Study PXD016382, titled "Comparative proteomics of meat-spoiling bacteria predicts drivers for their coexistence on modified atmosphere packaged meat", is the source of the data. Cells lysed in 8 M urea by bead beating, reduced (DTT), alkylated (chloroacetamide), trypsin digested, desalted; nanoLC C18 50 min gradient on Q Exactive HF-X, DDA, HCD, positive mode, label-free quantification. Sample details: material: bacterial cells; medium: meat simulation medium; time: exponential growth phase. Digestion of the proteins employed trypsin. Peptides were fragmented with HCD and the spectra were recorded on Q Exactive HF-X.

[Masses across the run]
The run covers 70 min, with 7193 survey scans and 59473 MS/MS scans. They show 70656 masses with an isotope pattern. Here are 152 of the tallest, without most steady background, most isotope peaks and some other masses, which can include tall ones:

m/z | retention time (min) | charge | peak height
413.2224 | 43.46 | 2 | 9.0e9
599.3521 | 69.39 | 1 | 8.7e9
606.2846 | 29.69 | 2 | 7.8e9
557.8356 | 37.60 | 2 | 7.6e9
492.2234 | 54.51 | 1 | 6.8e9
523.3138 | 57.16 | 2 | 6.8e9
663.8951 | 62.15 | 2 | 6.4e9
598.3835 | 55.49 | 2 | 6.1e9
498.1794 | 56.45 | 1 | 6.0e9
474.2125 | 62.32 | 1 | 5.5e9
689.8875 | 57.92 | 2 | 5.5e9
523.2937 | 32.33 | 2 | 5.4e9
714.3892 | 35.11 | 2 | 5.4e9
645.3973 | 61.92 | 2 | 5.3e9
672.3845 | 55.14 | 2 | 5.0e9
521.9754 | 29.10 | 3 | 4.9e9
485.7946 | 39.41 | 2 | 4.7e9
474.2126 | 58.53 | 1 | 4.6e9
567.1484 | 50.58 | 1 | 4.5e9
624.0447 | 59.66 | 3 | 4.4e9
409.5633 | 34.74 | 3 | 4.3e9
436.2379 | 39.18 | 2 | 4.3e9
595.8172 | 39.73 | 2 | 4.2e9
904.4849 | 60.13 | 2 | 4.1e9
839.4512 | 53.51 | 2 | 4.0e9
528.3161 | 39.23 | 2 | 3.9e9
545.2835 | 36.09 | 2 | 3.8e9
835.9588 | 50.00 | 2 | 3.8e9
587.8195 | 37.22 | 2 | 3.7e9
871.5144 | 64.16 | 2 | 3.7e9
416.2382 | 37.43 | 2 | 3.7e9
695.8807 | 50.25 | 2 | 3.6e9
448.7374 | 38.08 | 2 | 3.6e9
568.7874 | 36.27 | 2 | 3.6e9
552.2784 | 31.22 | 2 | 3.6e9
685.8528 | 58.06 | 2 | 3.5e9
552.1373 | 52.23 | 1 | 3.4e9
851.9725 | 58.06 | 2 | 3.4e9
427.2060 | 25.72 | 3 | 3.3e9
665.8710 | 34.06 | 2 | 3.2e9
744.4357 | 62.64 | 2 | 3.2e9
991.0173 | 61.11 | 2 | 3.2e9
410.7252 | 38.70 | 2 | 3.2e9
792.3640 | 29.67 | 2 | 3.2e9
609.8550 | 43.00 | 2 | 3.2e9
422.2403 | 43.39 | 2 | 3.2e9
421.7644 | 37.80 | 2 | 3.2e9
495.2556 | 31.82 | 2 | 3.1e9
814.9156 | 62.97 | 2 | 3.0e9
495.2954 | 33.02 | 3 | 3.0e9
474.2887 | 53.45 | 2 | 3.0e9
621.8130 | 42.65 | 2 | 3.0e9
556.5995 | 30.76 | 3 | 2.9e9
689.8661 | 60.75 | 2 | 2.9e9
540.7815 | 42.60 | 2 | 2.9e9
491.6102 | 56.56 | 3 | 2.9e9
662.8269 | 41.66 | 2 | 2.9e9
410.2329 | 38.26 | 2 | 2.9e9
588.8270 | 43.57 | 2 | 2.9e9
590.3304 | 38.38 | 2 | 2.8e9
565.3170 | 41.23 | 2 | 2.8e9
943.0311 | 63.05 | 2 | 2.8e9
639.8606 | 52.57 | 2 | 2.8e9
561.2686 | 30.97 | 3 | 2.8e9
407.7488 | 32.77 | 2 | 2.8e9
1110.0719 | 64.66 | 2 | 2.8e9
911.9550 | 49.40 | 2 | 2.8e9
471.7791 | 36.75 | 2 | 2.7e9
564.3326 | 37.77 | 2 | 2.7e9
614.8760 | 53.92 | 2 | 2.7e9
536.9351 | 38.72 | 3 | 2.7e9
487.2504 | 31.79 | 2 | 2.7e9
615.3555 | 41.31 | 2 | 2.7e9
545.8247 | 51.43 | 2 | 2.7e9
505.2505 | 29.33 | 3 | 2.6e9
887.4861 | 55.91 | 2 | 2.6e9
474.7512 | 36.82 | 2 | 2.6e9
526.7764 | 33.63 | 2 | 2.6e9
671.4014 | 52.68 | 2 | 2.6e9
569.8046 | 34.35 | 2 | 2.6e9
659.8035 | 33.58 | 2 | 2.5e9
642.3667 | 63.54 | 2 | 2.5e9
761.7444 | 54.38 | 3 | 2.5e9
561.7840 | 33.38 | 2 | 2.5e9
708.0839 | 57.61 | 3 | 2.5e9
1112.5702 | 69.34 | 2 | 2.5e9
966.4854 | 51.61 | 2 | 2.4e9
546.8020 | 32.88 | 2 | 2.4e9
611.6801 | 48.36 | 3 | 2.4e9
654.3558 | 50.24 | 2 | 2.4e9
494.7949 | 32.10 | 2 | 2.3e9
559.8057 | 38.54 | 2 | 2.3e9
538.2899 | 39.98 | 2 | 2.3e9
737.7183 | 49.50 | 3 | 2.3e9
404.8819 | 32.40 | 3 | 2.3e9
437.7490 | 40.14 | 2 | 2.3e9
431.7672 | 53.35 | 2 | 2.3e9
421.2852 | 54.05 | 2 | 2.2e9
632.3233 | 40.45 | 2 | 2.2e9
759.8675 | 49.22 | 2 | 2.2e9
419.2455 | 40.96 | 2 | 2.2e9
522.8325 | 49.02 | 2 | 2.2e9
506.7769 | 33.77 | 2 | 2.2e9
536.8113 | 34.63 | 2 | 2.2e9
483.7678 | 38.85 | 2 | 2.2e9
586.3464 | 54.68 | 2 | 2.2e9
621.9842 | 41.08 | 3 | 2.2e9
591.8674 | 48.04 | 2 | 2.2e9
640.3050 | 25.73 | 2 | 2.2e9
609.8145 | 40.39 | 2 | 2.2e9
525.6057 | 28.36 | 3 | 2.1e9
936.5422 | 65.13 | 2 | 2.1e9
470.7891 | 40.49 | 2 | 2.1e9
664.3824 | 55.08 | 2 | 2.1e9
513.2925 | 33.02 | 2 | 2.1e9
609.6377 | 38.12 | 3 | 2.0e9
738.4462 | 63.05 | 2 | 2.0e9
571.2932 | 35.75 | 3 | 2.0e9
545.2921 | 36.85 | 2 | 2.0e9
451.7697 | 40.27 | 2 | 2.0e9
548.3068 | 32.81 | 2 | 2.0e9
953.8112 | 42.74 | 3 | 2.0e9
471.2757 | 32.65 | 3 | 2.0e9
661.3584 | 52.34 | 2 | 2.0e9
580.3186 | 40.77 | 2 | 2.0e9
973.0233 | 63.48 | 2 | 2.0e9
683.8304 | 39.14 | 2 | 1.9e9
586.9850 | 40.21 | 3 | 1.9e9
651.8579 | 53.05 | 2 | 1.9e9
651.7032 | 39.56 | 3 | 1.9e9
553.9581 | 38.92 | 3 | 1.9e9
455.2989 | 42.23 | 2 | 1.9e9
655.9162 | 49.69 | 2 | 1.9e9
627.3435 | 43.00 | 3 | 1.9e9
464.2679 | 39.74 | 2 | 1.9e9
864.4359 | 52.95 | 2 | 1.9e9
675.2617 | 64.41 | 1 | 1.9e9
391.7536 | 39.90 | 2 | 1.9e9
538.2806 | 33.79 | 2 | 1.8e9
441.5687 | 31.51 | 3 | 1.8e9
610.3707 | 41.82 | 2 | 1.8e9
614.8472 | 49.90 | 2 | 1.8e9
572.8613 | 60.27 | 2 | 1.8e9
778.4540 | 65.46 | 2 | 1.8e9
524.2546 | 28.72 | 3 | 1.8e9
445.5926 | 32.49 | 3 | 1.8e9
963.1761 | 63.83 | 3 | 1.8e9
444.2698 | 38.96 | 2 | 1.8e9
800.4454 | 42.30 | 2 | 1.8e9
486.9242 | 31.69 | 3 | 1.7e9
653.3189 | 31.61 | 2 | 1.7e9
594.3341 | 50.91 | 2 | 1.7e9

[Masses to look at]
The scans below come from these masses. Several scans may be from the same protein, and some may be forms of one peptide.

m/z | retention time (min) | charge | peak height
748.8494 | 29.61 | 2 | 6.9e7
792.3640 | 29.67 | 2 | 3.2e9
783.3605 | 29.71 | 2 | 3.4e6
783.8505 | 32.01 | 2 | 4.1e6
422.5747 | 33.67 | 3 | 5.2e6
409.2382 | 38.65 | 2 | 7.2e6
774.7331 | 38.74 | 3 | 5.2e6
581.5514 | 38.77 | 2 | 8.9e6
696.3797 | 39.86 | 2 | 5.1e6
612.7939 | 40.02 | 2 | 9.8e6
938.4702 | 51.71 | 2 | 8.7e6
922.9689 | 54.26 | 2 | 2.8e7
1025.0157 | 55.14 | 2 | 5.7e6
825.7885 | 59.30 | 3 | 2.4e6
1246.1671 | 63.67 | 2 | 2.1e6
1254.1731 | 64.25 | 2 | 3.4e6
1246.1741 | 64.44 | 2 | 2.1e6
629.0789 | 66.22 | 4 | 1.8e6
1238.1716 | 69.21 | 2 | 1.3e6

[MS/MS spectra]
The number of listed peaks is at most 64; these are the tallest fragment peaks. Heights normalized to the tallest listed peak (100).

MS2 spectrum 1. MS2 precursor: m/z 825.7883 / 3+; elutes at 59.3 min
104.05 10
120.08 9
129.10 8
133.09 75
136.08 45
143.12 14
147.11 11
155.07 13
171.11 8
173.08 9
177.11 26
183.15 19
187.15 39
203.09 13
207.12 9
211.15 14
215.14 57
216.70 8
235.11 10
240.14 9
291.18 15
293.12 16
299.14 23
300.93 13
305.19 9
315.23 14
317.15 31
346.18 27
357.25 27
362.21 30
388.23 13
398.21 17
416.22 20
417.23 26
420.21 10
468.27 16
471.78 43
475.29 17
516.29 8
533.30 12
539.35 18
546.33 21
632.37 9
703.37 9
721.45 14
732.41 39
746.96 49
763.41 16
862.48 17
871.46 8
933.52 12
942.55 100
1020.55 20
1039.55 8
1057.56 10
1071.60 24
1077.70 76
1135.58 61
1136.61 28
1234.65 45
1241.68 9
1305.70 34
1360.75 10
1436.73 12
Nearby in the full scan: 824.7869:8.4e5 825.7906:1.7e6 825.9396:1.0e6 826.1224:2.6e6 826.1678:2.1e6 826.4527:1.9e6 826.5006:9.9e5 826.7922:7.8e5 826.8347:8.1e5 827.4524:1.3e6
Ranked matches: {"GLSAEQVSVSVLAYEPIWAIGTGK": "secure, 99%"}
From: Triosephosphate isomerase (tpiA, A0A2R7ZY68)
Annotation:
- 942.55: y9
- 1234.65: y11
- 136.08: imm. Y
- 471.78: y9²⁺
- 732.41: y7
- 1305.70: y12
- 362.21: y4
- 1071.60: y10
- 546.33: y6
- 475.29: y5
- 143.12: a2
- 147.11: y1
- 1057.56: b11
- 305.19: y3
- 240.14: b3-H2O
- 1241.68: b13
- 129.10: y1-H2O
- 1039.55: b11-H2O
- 871.46: b9
- 171.11: b2
Probably co-isolated: TLMAVDSAVMVIDSAK (2+, m/z 825.94): b2 215.14, b3 346.18, y4 420.21, b5 516.29, y6 632.37, y7 763.41, y8 862.48, y9 933.52, y10 1020.55, y11 1135.58, y14 1436.73

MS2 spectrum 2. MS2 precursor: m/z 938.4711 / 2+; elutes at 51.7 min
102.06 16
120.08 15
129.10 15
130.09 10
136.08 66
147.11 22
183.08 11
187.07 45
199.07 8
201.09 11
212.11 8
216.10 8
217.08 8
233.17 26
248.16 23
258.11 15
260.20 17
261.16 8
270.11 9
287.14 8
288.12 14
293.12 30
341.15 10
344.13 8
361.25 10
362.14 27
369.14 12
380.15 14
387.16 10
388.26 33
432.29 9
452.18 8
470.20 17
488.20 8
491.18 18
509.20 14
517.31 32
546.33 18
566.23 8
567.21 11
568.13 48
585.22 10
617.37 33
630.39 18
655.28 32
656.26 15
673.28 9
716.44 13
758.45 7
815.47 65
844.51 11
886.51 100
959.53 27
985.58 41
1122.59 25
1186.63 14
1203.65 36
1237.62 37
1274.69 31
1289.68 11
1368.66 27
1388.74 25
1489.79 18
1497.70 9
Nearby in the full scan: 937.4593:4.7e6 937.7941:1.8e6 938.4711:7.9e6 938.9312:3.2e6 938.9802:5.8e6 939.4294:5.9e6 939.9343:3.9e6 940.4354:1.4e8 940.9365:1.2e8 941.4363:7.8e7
Ranked matches: {"EAGETNAW(+31.99)VAGQIEGALK": "probable, 90%"}
From: Triosephosphate isomerase (tpiA, A0A2R7ZY68)
Annotation:
- 886.51: y9
- 815.47: y8
- 187.07: GE internal
- 985.58: y10
- 1203.65: y11
- 388.26: y4
- 517.31: y5
- 655.28: b7-H2O
- 1274.69: y12
- 1388.74: y13
- 147.11: y1
- 630.39: y6
- 1489.79: y14
- 470.20: b5-H2O
- 260.20: y2
- 102.06: a1
- 129.10: y1-H2O
- 258.11: b3
- 656.26: b7-NH3
- 288.12: GET internal
- 1186.63: y11-NH3
- 369.14: b4-H2O
- 201.09: b2
- 183.08: b2-H2O
- 585.22: b6-NH3
- 130.09: y1-NH3
- 387.16: b4
- 673.28: b7
- 270.11: GET-H2O internal
- 287.14: TNA internal
- 216.10: TN internal
- 758.45: y7

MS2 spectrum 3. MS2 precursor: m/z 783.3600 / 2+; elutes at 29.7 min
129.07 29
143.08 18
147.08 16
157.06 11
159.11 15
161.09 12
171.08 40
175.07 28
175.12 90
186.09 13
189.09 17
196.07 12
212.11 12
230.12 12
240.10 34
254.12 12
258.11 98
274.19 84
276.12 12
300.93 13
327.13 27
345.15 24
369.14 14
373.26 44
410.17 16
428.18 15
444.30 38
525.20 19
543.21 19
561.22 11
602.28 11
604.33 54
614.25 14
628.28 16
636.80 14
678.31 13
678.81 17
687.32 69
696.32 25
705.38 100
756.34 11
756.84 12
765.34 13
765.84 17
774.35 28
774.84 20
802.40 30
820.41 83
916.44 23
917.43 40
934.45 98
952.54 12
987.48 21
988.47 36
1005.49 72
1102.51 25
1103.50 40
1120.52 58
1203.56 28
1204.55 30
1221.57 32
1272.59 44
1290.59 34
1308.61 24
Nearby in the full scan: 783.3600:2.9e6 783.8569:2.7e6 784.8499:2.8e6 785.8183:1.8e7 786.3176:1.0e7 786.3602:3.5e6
Ranked matches: {"SSTS(-18.01)TDANDTC(+57.02)AVVR": "outside chance, 35%", "SST(-18.01)STDANDTC(+57.02)AVVR": "outside chance, 35%", "SSTST(-18.01)DANDTC(+57.02)AVVR": "outside chance, 15%"}
From: Triosephosphate isomerase (tpiA, A0A2R7ZY68)
Annotation under the best match:
- 705.38: y6
- 934.45: y8
- 258.11: b3-H2O
- 175.12: y1
- 274.19: y2
- 820.41: y7
- 1005.49: y9
- 687.32: y13-H2O²⁺
- 1120.52: y10
- 604.33: y5
- 1272.59: y12-H2O
- 373.26: y3
- 917.43: y8-NH3
- 171.08: TS(-18.01) internal
- 1103.50: y10-NH3
- 444.30: y4
- 988.47: y9-NH3
- 1290.59: y12
- 1221.57: y11
- 802.40: y7-H2O
- 1204.55: y11-H2O+i
- 1203.56: y11-H2O
- 175.07: b2
- 774.35: prec-H2O²⁺
- 327.13: b4-H2O
- 1102.51: y10-H2O
- 696.32: y13²⁺
- 345.15: b4
- 916.44: y8-H2O
- 987.48: y9-H2O
- 774.84: prec-NH3²⁺
- 543.21: b6-H2O
- 143.08: TS(-18.01)-CO internal
- 189.09: ST internal
- 147.08: a2
- 428.18: b5-H2O
- 636.80: y12-H2O²⁺
- 614.25: b7-H2O
- 186.09: AN internal
- 161.09: ST-CO internal
- 276.12: b3
- 157.06: b2-H2O
- 561.22: b6
- 602.28: y11-H2O²⁺

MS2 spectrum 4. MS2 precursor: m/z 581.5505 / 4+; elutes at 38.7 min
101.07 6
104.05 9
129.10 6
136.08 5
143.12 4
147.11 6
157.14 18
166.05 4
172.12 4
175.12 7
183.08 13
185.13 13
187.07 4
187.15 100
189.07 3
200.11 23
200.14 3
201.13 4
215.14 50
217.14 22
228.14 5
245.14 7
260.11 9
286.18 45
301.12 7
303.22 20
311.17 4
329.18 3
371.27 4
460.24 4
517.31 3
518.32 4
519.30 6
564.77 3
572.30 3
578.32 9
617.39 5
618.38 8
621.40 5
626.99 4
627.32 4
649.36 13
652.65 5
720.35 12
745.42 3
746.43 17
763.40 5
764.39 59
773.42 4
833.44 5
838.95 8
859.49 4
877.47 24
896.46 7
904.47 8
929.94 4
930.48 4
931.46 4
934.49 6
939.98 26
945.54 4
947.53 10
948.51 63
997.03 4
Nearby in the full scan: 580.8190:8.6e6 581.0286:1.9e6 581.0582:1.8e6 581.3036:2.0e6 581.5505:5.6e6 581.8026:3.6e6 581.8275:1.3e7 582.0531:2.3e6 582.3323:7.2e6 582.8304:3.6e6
Ranked matches: {"AQMLSDGTERPNYLQVTDKR with an M+1 precursor": "probable, 90%"}
From: WxL domain-containing protein (CKN69_07110, A0A7Z8CYN2)
Annotation:
- 939.98: y16²⁺
- 200.11: b2
- 303.22: y2
- 746.43: y6
- 183.08: b2-NH3
- 104.05: imm. M
- 838.95: y14²⁺
- 896.46: y15²⁺
- 175.12: y1
- 101.07: imm. Q
- 136.08: imm. Y
- 626.99: y16³⁺
- 931.46: y16-NH3²⁺

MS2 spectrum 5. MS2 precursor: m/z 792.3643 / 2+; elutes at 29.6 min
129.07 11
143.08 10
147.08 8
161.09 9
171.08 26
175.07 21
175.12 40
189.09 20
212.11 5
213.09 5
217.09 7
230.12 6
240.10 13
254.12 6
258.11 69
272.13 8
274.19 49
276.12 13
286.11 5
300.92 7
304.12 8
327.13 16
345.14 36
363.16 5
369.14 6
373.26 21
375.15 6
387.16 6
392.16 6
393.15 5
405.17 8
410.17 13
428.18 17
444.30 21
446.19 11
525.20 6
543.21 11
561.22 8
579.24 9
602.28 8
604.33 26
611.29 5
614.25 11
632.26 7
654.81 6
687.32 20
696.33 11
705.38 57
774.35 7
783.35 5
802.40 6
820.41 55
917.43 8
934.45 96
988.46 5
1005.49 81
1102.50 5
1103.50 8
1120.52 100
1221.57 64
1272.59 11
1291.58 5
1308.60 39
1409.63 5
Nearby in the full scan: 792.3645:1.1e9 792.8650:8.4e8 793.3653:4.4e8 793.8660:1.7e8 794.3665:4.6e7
Ranked matches: {"SSTSTDANDTC(+57.02)AVVR": "secure, 99%"}
From: Triosephosphate isomerase (tpiA, A0A2R7ZY68)
Annotation:
- 1120.52: y10
- 934.45: y8
- 1005.49: y9
- 258.11: b3-H2O
- 1221.57: y11
- 705.38: y6
- 820.41: y7
- 274.19: y2
- 175.12: y1
- 1308.60: y12
- 345.14: b4-H2O
- 604.33: y5
- 171.08: ST-H2O internal
- 373.26: y3
- 175.07: b2
- 444.30: y4
- 189.09: ST internal
- 276.12: b3
- 696.33: y13-H2O²⁺
- 446.19: b5-H2O
- 161.09: ST-CO internal
- 579.24: b6
- 405.17: TSTD internal
- 602.28: y11-H2O²⁺
- 1103.50: y10-NH3
- 561.22: b6-H2O
- 147.08: a2
- 304.12: STD internal
- 917.43: y8-NH3
- 632.26: b7-H2O
- 217.09: TD internal
- 375.15: STDA internal
- 654.81: y12²⁺
- 802.40: y7-H2O
- 363.16: b4
- 1291.58: y12-NH3
- 611.29: y11²⁺
- 988.46: y9-NH3
- 783.35: prec-H2O²⁺
- 286.11: STD-H2O internal

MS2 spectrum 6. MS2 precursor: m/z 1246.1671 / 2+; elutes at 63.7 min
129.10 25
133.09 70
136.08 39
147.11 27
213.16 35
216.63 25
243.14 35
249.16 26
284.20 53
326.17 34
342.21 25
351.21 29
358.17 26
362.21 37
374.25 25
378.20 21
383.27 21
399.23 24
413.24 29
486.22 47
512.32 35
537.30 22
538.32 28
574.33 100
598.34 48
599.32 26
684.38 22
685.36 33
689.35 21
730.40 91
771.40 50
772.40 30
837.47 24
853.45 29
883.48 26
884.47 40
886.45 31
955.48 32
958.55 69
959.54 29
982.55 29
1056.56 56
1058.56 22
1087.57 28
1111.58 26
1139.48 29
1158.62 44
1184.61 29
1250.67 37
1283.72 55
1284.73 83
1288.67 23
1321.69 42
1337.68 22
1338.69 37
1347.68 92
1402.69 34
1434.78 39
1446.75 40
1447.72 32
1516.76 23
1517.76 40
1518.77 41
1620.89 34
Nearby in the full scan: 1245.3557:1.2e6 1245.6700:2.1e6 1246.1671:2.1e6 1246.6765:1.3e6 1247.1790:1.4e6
Ranked matches: {"GLSAEQVSVSVLAYEPIW(+15.99)AIGTGK": "outside chance, 35%"}
From: Triosephosphate isomerase (tpiA, A0A2R7ZY68), if the peptide is right
Annotation:
- 730.40: y7-H2O
- 958.55: y9
- 1321.69: y12
- 1518.77: b15-NH3+2i
- 1517.76: b15-NH3+i
- 136.08: imm. Y
- 1434.78: y13
- 1250.67: y11
- 362.21: y4
- 1620.89: y15
- 685.36: b7
- 772.40: b8
- 853.45: b9-H2O
- 147.11: y1
- 129.10: y1-H2O
- 1516.76: b15-NH3

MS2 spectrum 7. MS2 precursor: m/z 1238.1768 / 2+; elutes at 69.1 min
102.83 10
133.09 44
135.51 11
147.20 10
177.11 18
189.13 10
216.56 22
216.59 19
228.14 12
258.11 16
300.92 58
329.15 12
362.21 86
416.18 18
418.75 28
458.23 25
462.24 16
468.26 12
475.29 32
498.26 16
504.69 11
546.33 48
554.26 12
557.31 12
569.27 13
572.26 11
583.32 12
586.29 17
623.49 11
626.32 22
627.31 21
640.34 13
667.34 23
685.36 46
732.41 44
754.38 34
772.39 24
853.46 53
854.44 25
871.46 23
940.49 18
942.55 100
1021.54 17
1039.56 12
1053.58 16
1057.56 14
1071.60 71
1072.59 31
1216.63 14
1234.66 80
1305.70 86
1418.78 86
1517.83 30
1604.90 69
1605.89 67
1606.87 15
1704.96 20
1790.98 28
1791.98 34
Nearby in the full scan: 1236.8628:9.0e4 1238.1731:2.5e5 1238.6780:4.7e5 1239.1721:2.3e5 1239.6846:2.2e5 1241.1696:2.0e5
Same neutral mass as scan 1, in a different charge state, but 10 min later. The peaks in common include that scan's y4, y5, y6, y7, y9, y10, y11 and y12.
Ranked matches: {"GLSAEQVSVSVLAYEPIWAIGTGK": "secure, 99%"}
From: Triosephosphate isomerase (tpiA, A0A2R7ZY68)
Annotation:
- 942.55: y9
- 1418.78: y13
- 362.21: y4
- 1305.70: y12
- 1234.66: y11
- 1071.60: y10
- 1604.90: y15
- 853.46: b9-H2O
- 546.33: y6
- 685.36: b7
- 732.41: y7
- 754.38: b8-H2O
- 1791.98: y17+i
- 475.29: y5
- 1517.83: y14
- 1790.98: y17
- 458.23: b5
- 854.44: b9-NH3
- 772.39: b8
- 871.46: b9
- 940.49: b10-H2O
- 416.18: SAEQ internal
- 586.29: b6
- 1053.58: y10-H2O
- 258.11: EQ internal
- 1057.56: b11
- 1216.63: y11-H2O
- 329.15: AEQ internal
- 1039.56: b11-H2O
- 228.14: QV internal

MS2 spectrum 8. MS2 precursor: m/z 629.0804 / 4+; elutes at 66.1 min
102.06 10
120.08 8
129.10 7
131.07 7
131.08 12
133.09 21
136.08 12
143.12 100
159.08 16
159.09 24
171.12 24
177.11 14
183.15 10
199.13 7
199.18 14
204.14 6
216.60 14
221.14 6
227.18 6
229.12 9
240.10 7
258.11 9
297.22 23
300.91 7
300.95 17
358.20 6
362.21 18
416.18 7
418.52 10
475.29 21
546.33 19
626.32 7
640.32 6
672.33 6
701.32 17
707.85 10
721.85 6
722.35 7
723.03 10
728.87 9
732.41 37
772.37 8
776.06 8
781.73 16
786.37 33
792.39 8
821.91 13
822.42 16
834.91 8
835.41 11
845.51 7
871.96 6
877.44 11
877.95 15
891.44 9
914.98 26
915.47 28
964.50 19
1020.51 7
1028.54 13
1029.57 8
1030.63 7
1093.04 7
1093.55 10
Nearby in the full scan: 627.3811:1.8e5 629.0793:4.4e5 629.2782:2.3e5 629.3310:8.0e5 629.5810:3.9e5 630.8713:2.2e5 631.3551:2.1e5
Relative to scan 1, the neutral mass is about 37.95 Da heavier. Shared peaks include that scan's b2, y4, y5, y6 and y7.
Ranked matches: {"GLSAEQVSVSVLAYEPIWAIGTGK with a calcium ion in place of two protons (+37.947 Da) (unlocalised)": "probable, 90%"}
From: Triosephosphate isomerase (tpiA, A0A2R7ZY68)
Annotation:
- 143.12: a2
- 732.41: y7
- 914.98: y17²⁺
- 171.12: b2
- 159.09: imm. W
- 475.29: y5
- 546.33: y6
- 964.50: y18²⁺
- 362.21: y4
- 822.42: y15²⁺+i
- 821.91: y15²⁺
- 1028.54: y19²⁺
- 136.08: imm. Y
- 102.06: imm. E
- 728.87: y13²⁺
- 772.37: b8
- 1093.04: y20²⁺
- 416.18: SAEQ internal
- 129.10: y1-H2O
- 845.51: y8
- 204.14: y2
- 672.33: y12²⁺
- 358.20: y7-NH3²⁺

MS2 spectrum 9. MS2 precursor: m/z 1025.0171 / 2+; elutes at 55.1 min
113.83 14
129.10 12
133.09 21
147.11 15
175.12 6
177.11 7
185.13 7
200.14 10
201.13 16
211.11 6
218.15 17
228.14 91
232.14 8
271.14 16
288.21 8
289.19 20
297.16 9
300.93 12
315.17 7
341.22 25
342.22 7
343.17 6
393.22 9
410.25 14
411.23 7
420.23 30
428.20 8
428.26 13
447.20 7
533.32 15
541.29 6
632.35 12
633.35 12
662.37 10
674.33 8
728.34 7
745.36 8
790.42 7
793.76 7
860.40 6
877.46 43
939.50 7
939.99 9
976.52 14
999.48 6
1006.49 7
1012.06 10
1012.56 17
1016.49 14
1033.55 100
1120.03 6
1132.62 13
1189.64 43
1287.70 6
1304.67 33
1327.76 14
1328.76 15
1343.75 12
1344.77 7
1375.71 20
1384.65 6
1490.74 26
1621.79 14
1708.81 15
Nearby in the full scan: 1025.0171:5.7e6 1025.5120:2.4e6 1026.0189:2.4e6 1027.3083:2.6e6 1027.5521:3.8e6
Ranked matches: {"LNLSMDADGVGVSQEIMAAK": "secure, 99%"}
From: WxL domain-containing protein (CKN69_07110, A0A7Z8CYN2)
Annotation:
- 1033.55: y10
- 228.14: b2
- 877.46: y8
- 1189.64: y12
- 1304.67: y13
- 420.23: y4
- 1490.74: y15
- 341.22: b3
- 289.19: y3
- 1375.71: y14
- 218.15: y2
- 201.13: y2-NH3
- 533.32: y5
- 1708.81: y17
- 147.11: y1
- 1621.79: y16
- 410.25: b4-H2O
- 1016.49: prec-NH3²⁺
- 976.52: y9
- 428.26: b4
- 1132.62: y11
- 129.10: y1-H2O
- 200.14: a2
- 662.37: y6
- 297.16: NLS-H2O internal
- 674.33: b6
- 745.36: b7
- 411.23: b4-NH3
- 315.17: NLS internal
- 790.42: y7
- 447.20: LSMD internal
- 728.34: b7-NH3
- 343.17: ADGV internal
- 860.40: b8
- 541.29: b5-H2O
- 211.11: b2-NH3

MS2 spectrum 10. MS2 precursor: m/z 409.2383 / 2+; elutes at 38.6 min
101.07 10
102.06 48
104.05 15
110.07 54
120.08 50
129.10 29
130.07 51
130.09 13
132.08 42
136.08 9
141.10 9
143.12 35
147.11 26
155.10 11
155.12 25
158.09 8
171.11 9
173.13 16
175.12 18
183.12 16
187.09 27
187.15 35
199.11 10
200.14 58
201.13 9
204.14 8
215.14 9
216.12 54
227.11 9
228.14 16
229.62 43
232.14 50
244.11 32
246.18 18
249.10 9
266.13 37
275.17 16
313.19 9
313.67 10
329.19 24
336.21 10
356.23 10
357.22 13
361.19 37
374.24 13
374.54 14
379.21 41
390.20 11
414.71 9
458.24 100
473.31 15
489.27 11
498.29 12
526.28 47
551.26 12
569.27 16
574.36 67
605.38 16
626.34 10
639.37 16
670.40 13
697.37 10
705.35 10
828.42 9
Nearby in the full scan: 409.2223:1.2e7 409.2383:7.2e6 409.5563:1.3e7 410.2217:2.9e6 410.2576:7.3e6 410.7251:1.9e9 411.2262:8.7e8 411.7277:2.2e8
Ranked matches: {"GWTVQVK": "secure, 99%"}
From: WxL domain-containing protein (CKN69_07110, A0A7Z8CYN2)
Annotation:
- 574.36: y5
- 216.12: a2
- 244.11: b2
- 129.10: y1-H2O
- 147.11: y1
- 246.18: y2
- 473.31: y4
- 357.22: y3-NH3
- 374.24: y3
- 130.09: y1-NH3
- 101.07: imm. Q
- 356.23: y3-H2O
Probably co-isolated: NIGIMAHVDAGK (3+, m/z 409.22): y2 204.14, b2 228.14, y3 275.17, y4 390.20, y5 489.27, y6 626.34, y7 697.37, y8 828.42

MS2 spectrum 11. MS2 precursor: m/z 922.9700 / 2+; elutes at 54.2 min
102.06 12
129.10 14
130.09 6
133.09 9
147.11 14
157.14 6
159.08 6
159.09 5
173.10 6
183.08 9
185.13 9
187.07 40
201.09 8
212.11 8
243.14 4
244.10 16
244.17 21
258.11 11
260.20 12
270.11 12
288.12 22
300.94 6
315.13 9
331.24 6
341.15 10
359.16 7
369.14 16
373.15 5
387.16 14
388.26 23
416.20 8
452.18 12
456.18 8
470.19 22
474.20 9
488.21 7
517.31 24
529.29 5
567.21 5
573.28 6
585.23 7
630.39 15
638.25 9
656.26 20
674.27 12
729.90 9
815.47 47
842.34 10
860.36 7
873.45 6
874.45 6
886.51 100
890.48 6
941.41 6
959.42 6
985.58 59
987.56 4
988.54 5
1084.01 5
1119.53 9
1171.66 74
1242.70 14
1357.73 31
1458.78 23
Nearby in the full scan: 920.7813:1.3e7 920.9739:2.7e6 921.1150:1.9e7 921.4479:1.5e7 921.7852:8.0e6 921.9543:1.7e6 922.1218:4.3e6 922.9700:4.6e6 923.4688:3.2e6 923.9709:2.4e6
Compared with scan 2, the neutral mass is about 31.00 Da lighter. Recurring here: that scan's y1, y2, y4, y5, y6, y8, y9 and y10. Shifted by that mass: that scan's y13 to 1357.73, y14 to 1458.78.
Ranked matches: {"EAGETN(+0.98)AWVAGQIEGALK": "secure, 99%"}
From: Triosephosphate isomerase (tpiA, A0A2R7ZY68)
Annotation:
- 886.51: y9
- 1171.66: y11
- 985.58: y10
- 815.47: y8
- 187.07: GE internal
- 1357.73: y13
- 517.31: y5
- 388.26: y4
- 1458.78: y14
- 470.19: b5-H2O
- 288.12: GET internal
- 656.26: b7-H2O
- 369.14: b4-H2O
- 630.39: y6
- 1242.70: y12
- 387.16: b4
- 147.11: y1
- 129.10: y1-H2O
- 260.20: y2
- 270.11: GET-H2O internal
- 674.27: b7
- 102.06: a1
- 258.11: b3
- 842.34: b8-H2O
- 729.90: y14²⁺
- 183.08: b2-H2O
- 185.13: AL internal
- 201.09: b2
- 585.23: b6-H2O
- 359.16: a4
- 488.21: b5
- 860.36: b8
- 941.41: b9-H2O
- 157.14: AL-CO internal
- 173.10: a2
- 130.09: y1-NH3
- 959.42: b9
- 159.08: GE-CO internal
- 331.24: y3
- 159.09: imm. W
- 373.15: N(+0.98)AW internal
- 243.14: IE internal

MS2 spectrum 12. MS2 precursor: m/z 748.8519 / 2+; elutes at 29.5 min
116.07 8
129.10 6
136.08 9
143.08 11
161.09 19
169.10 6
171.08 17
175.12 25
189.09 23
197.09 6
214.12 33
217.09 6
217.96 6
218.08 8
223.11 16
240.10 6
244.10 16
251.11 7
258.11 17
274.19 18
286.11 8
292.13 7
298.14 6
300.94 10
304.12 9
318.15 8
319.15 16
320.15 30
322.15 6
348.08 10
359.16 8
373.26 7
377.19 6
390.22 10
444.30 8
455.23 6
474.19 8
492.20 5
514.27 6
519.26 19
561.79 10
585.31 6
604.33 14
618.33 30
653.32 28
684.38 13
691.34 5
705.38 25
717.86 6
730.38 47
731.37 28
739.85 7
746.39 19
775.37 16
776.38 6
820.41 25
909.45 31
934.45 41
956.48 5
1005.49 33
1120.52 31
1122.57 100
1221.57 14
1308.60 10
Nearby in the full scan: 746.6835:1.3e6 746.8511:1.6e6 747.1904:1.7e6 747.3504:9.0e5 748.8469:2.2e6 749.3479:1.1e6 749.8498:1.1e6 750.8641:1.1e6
Relative to scan 5, the neutral mass is about 87.02 Da lighter. The peaks in common include scan 5's y5, y6, y7, y8, y9, y10, y11 and y12. Shifted by that mass: that scan's b6 to 492.20 (b5 here).
Ranked matches: {"STSTDANDTC(+57.02)AVVR": "probable, 90%"}
From: Triosephosphate isomerase (tpiA, A0A2R7ZY68)
Annotation:
- 934.45: y8
- 1005.49: y9
- 1120.52: y10
- 705.38: y6
- 175.12: y1
- 820.41: y7
- 189.09: b2
- 161.09: a2
- 274.19: y2
- 258.11: b3-H2O
- 171.08: b2-H2O
- 1221.57: y11
- 604.33: y5
- 1308.60: y12
- 304.12: STD internal
- 444.30: y4
- 359.16: b4-H2O
- 474.19: b5-H2O
- 286.11: STD-H2O internal
- 739.85: prec-H2O²⁺
- 373.26: y3
- 492.20: b5

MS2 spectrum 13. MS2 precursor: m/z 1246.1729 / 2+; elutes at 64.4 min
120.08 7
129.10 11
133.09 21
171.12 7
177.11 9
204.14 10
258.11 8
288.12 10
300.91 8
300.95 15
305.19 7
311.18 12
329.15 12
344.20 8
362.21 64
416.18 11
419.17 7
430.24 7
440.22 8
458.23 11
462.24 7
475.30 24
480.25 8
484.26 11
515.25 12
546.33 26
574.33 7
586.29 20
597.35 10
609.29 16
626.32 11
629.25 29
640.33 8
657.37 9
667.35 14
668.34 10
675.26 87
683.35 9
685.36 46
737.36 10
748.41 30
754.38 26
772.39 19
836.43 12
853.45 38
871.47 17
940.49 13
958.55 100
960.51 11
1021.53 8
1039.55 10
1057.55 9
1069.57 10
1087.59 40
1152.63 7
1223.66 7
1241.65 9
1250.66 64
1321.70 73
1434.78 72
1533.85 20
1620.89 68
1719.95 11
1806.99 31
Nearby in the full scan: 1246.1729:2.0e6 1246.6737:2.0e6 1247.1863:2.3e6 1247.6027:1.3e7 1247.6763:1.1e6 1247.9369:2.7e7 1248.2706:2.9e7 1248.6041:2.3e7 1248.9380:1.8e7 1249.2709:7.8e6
Against scan 1, the neutral mass is about 15.99 Da heavier. The peaks in common include scan 1's b2, y3, y4, y5 and y6. Shifted by that mass: scan 1's y7 to 748.41, y9 to 958.55, y10 to 1087.59, y11 to 1250.66, y12 to 1321.70.
Ranked matches: {"GLSAEQVSVSVLAYEPIW(+15.99)AIGTGK": "probable, 90%"}
From: Triosephosphate isomerase (tpiA, A0A2R7ZY68)
Annotation:
- 958.55: y9
- 1321.70: y12
- 1434.78: y13
- 1620.89: y15
- 362.21: y4
- 1250.66: y11
- 685.36: b7
- 1087.59: y10
- 853.45: b9-H2O
- 1806.99: y17
- 748.41: y7
- 546.33: y6
- 754.38: b8-H2O
- 475.30: y5
- 586.29: b6
- 1533.85: y14
- 772.39: b8
- 667.35: b7-H2O
- 940.49: b10-H2O
- 329.15: AEQ internal
- 311.18: b4-H2O
- 1719.95: y16
- 129.10: y1-H2O
- 416.18: SAEQ internal
- 484.26: PIW(+15.99)A internal
- 458.23: b5
- 288.12: SAE internal
- 1039.55: b11-H2O
- 597.35: PIW(+15.99)AI internal
- 204.14: y2
- 668.34: b7-NH3
- 657.37: a7
- 440.22: b5-H2O
- 344.20: y4-H2O
- 258.11: EQ internal
- 305.19: y3
- 430.24: a5
- 171.12: b2
- 1152.63: b12-H2O

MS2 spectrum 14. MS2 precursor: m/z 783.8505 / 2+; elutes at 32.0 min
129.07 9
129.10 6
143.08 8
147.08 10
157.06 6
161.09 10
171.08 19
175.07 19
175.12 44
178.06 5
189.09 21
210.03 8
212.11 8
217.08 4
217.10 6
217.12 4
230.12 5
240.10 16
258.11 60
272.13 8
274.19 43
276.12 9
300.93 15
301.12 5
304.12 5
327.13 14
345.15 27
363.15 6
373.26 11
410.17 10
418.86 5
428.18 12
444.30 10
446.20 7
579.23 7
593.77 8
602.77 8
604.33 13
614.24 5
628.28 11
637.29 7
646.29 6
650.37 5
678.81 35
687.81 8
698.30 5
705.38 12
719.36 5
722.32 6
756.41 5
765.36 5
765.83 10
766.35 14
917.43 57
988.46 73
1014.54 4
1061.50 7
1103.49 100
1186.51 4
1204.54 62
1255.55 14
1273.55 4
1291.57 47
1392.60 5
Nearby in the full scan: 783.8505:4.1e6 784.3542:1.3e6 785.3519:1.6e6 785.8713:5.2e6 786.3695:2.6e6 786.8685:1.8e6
Compared with scan 5, the neutral mass is about 17.03 Da lighter. Shared peaks include that scan's b4, b6, y1, y2, y3, y4, y5 and y6. Shifted by that mass, divided by the ion's charge: that scan's y8 to 917.43, y9 to 988.46, y10 to 1103.49, y11 to 1204.54, y11²⁺ to 602.77.
Ranked matches: {"SSTSTDAN(-17.03)DTC(+57.02)AVVR": "favoured, 75%"}
From: Triosephosphate isomerase (tpiA, A0A2R7ZY68), if the peptide is right
Annotation:
- 1103.49: y10
- 988.46: y9
- 1204.54: y11
- 258.11: b3-H2O
- 917.43: y8
- 1291.57: y12
- 175.12: y1
- 274.19: y2
- 345.15: b4-H2O
- 189.09: ST internal
- 171.08: ST-H2O internal
- 175.07: b2
- 604.33: y5
- 705.38: y6
- 373.26: y3
- 444.30: y4
- 161.09: ST-CO internal
- 147.08: a2
- 276.12: b3
- 687.81: y13-H2O²⁺
- 593.77: y11-H2O²⁺
- 602.77: y11²⁺
- 446.20: b5-H2O
- 579.23: b6
- 637.29: y12-H2O²⁺
- 363.15: b4
- 646.29: y12²⁺
- 157.06: b2-H2O
- 304.12: STD internal
- 1273.55: y12-H2O
- 217.08: TD internal

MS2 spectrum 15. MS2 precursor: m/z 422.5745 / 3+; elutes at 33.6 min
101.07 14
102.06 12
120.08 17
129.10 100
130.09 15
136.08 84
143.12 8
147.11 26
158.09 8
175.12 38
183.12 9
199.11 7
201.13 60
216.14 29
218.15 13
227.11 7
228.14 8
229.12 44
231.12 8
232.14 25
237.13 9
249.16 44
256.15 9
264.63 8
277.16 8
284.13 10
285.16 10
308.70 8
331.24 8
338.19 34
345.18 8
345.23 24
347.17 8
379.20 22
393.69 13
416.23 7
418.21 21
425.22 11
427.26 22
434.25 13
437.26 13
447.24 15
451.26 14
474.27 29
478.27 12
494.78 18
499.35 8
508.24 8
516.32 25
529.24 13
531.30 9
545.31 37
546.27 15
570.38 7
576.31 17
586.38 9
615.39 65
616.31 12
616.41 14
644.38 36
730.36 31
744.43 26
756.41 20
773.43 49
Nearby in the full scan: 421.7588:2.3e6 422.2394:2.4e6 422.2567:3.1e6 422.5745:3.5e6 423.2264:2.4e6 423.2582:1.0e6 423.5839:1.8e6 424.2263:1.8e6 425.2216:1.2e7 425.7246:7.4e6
Ranked matches: {"LYSKEVAEAVR with an M+1 precursor": "secure, 99%"}
From: Triosephosphate isomerase (tpiA, A0A2R7ZY68)
Annotation:
- 136.08: imm. Y
- 773.43: y7
- 249.16: a2
- 175.12: y1
- 545.31: y5
- 644.38: y6
- 474.27: y4
- 345.23: y3
- 379.20: YSK internal
- 494.78: y9²⁺
- 576.31: y10²⁺
- 451.26: y8²⁺
- 102.06: imm. E
- 345.18: SKE internal
- 158.09: y1-NH3
- 277.16: b2
- 508.24: YSKE internal
- 416.23: prec-H2O³⁺

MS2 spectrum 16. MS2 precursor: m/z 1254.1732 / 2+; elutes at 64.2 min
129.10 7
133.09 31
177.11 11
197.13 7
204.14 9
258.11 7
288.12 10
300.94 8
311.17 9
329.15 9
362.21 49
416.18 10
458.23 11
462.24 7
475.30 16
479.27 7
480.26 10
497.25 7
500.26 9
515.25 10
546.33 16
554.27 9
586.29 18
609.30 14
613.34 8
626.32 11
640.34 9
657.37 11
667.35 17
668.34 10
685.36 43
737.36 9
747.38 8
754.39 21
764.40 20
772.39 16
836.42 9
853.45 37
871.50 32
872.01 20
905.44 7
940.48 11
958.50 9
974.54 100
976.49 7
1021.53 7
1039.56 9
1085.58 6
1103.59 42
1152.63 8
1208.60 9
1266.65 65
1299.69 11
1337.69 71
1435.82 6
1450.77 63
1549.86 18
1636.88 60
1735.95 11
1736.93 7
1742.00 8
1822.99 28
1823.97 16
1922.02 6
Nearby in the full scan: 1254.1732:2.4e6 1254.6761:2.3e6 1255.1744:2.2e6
Against scan 1, the neutral mass is about 31.99 Da heavier. Shared peaks include that scan's y4, y5 and y6. Shifted by that mass: scan 1's y7 to 764.40, y9 to 974.54, y10 to 1103.59, y11 to 1266.65, y12 to 1337.69.
Ranked matches: {"GLSAEQVSVSVLAYEPIW(+31.99)AIGTGK": "probable, 90%"}
From: Triosephosphate isomerase (tpiA, A0A2R7ZY68)
Annotation:
- 974.54: y9
- 1337.69: y12
- 1266.65: y11
- 1450.77: y13
- 1636.88: y15
- 362.21: y4
- 685.36: b7
- 1103.59: y10
- 853.45: b9-H2O
- 1822.99: y17
- 754.39: b8-H2O
- 764.40: y7
- 586.29: b6
- 1549.86: y14
- 667.35: b7-H2O
- 772.39: b8
- 546.33: y6
- 475.30: y5
- 458.23: b5
- 1735.95: y16
- 657.37: a7
- 940.48: b10-H2O
- 416.18: SAEQ internal
- 668.34: b7-NH3
- 288.12: SAE internal
- 329.15: AEQ internal
- 204.14: y2
- 311.17: b4-H2O
- 958.50: b10
- 500.26: PIW(+31.99)A internal
- 1039.56: b11-H2O
- 613.34: PIW(+31.99)AI internal
- 747.38: y7-NH3
- 258.11: EQ internal
- 129.10: y1-H2O
- 1085.58: y10-H2O

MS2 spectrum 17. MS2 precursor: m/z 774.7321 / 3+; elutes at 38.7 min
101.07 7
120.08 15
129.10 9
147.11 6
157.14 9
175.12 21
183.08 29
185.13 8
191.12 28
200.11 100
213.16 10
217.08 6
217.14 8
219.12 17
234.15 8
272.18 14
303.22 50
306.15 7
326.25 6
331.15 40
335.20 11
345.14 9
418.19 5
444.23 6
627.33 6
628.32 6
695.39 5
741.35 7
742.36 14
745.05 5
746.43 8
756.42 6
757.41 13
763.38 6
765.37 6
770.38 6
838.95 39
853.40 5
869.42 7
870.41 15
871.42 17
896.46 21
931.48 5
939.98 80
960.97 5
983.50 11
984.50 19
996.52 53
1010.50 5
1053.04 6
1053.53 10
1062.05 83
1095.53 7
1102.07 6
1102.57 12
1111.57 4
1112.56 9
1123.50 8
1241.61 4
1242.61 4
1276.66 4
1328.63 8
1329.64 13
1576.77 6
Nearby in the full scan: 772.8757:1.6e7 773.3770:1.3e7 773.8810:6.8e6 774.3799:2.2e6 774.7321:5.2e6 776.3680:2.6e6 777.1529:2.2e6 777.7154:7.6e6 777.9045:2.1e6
Ranked matches: {"AQMLSDGTERPNYLQVTDKR": "probable, 90%"}
From: WxL domain-containing protein (CKN69_07110, A0A7Z8CYN2)
Annotation:
- 200.11: b2
- 1062.05: y18²⁺
- 939.98: y16²⁺
- 996.52: y17²⁺
- 303.22: y2
- 331.15: b3
- 838.95: y14²⁺
- 183.08: b2-NH3
- 896.46: y15²⁺
- 175.12: y1
- 1053.53: y18-NH3²⁺
- 746.43: y6
- 101.07: imm. Q
- 217.08: TD internal
- 1053.04: y18-H2O²⁺
- 1576.77: b14
- 444.23: b4
- 695.39: y11²⁺

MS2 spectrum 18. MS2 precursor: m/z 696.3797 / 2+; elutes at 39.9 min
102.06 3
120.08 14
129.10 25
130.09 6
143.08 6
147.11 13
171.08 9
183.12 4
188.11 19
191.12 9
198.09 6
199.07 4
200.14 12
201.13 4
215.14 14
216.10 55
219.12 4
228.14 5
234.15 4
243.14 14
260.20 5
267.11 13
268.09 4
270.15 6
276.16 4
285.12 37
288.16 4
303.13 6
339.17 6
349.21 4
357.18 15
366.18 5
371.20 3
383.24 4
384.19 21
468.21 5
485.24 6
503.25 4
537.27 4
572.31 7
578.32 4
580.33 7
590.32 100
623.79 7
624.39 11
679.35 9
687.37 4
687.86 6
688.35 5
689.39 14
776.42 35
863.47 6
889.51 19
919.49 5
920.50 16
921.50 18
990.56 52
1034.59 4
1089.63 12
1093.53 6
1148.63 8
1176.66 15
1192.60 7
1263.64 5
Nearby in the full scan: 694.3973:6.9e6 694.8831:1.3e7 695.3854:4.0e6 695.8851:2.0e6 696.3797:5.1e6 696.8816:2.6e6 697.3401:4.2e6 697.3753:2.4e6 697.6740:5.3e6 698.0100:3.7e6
Ranked matches: {"NTSVTLSVPGSTTK": "secure, 99%"}
From: WxL domain-containing protein (CKN69_07110, A0A7Z8CYN2)
Annotation:
- 590.32: y6
- 216.10: b2
- 990.56: y10
- 285.12: b3-H2O
- 776.42: y8
- 129.10: y1-H2O
- 384.19: b4-H2O
- 889.51: y9
- 188.11: a2
- 1176.66: y12
- 689.39: y7
- 215.14: TL internal
- 147.11: y1
- 1089.63: y11
- 580.33: y12-NH3²⁺
- 572.31: y6-H2O
- 198.09: b2-H2O
- 130.09: y1-NH3
- 485.24: b5-H2O
- 303.13: b3
- 270.15: TSV-H2O internal
- 687.37: prec-H2O²⁺
- 503.25: b5
- 201.13: VT internal
- 183.12: VT-H2O internal
- 199.07: b2-NH3
- 349.21: y3
- 288.16: TSV internal
Probably co-isolated: KAVDDVNLNFEK (2+, m/z 696.37): b2 200.14, y2 276.16, y4 537.27, y7 863.47, y9 1093.53, y10 1192.60, y11 1263.64

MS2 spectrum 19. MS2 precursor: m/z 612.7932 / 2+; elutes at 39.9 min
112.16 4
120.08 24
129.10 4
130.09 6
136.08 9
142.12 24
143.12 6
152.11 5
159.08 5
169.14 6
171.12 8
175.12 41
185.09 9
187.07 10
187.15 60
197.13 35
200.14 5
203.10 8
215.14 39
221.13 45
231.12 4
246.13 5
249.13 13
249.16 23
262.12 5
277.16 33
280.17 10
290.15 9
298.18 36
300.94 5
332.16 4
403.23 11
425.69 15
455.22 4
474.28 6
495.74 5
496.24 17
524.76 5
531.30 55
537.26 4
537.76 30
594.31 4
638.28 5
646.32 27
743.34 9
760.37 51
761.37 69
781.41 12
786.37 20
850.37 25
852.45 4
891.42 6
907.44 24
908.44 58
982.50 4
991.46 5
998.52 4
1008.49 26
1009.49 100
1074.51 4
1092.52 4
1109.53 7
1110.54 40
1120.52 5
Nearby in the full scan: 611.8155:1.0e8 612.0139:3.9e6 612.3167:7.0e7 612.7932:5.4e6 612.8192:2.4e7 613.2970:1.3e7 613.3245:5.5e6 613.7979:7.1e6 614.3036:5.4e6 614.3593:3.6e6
Ranked matches: {"ADEGAGTWVYR": "uncertain, 55%", "EGEGAGTWVYR": "outside chance, 5%"}
From: WxL domain-containing protein (CKN69_07110, A0A7Z8CYN2), if the peptide is right
Annotation under the best match:
- 175.12: y1
- 781.41: y6
- 187.07: b2
- 136.08: imm. Y
- 159.08: a2
- 852.45: y7

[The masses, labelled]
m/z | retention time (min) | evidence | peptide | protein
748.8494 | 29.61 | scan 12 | STSTDANDTC(+57.02)AVVR | tpiA
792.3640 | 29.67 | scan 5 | SSTSTDANDTC(+57.02)AVVR | tpiA
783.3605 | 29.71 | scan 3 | SSTS(-18.01)TDANDTC(+57.02)AVVR (site uncertain) | tpiA
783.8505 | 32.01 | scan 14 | SSTSTDAN(-17.03)DTC(+57.02)AVVR (uncertain) | tpiA, if the peptide is right
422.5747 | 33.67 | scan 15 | LYSKEVAEAVR with an M+1 precursor | tpiA
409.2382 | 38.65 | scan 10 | GWTVQVK | WxL domain-containing protein (A0A7Z8CYN2)
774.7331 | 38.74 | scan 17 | AQMLSDGTERPNYLQVTDKR | WxL domain-containing protein (A0A7Z8CYN2)
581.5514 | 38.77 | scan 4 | AQMLSDGTERPNYLQVTDKR with an M+1 precursor | WxL domain-containing protein (A0A7Z8CYN2)
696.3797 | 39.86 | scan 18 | NTSVTLSVPGSTTK | WxL domain-containing protein (A0A7Z8CYN2)
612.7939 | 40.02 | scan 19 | ADEGAGTWVYR (uncertain) | WxL domain-containing protein (A0A7Z8CYN2), if the peptide is right
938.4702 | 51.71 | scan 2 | EAGETNAW(+31.99)VAGQIEGALK | tpiA
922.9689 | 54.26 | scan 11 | EAGETN(+0.98)AWVAGQIEGALK | tpiA
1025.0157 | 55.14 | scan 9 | LNLSMDADGVGVSQEIMAAK | WxL domain-containing protein (A0A7Z8CYN2)
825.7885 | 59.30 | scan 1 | GLSAEQVSVSVLAYEPIWAIGTGK | tpiA
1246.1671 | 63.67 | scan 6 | GLSAEQVSVSVLAYEPIW(+15.99)AIGTGK (only a guess) | tpiA, if the peptide is right
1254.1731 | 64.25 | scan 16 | GLSAEQVSVSVLAYEPIW(+31.99)AIGTGK | tpiA
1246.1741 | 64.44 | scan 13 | GLSAEQVSVSVLAYEPIW(+15.99)AIGTGK | tpiA
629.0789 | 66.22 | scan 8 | GLSAEQVSVSVLAYEPIWAIGTGK with a calcium ion in place of two protons (+37.947 Da); the site is not settled | tpiA
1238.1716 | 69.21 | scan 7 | GLSAEQVSVSVLAYEPIWAIGTGK | tpiA

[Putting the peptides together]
- Scans 1, 2, 3, 5, 7, 8, 11, 12, 13, 15 and 16: 5 peptides of Triosephosphate isomerase (tpiA, A0A2R7ZY68). These scans cover residues 135-191 and 197-207 of its 251 residues. Scans 6 and 14 may belong here too.
- Scans 4, 9, 10, 17 and 18: 4 peptides of WxL domain-containing protein (CKN69_07110, A0A7Z8CYN2). These scans cover residues 102-121, 126-132, 177-196 and 215-228 of its 247 residues. Scan 19 may belong here too.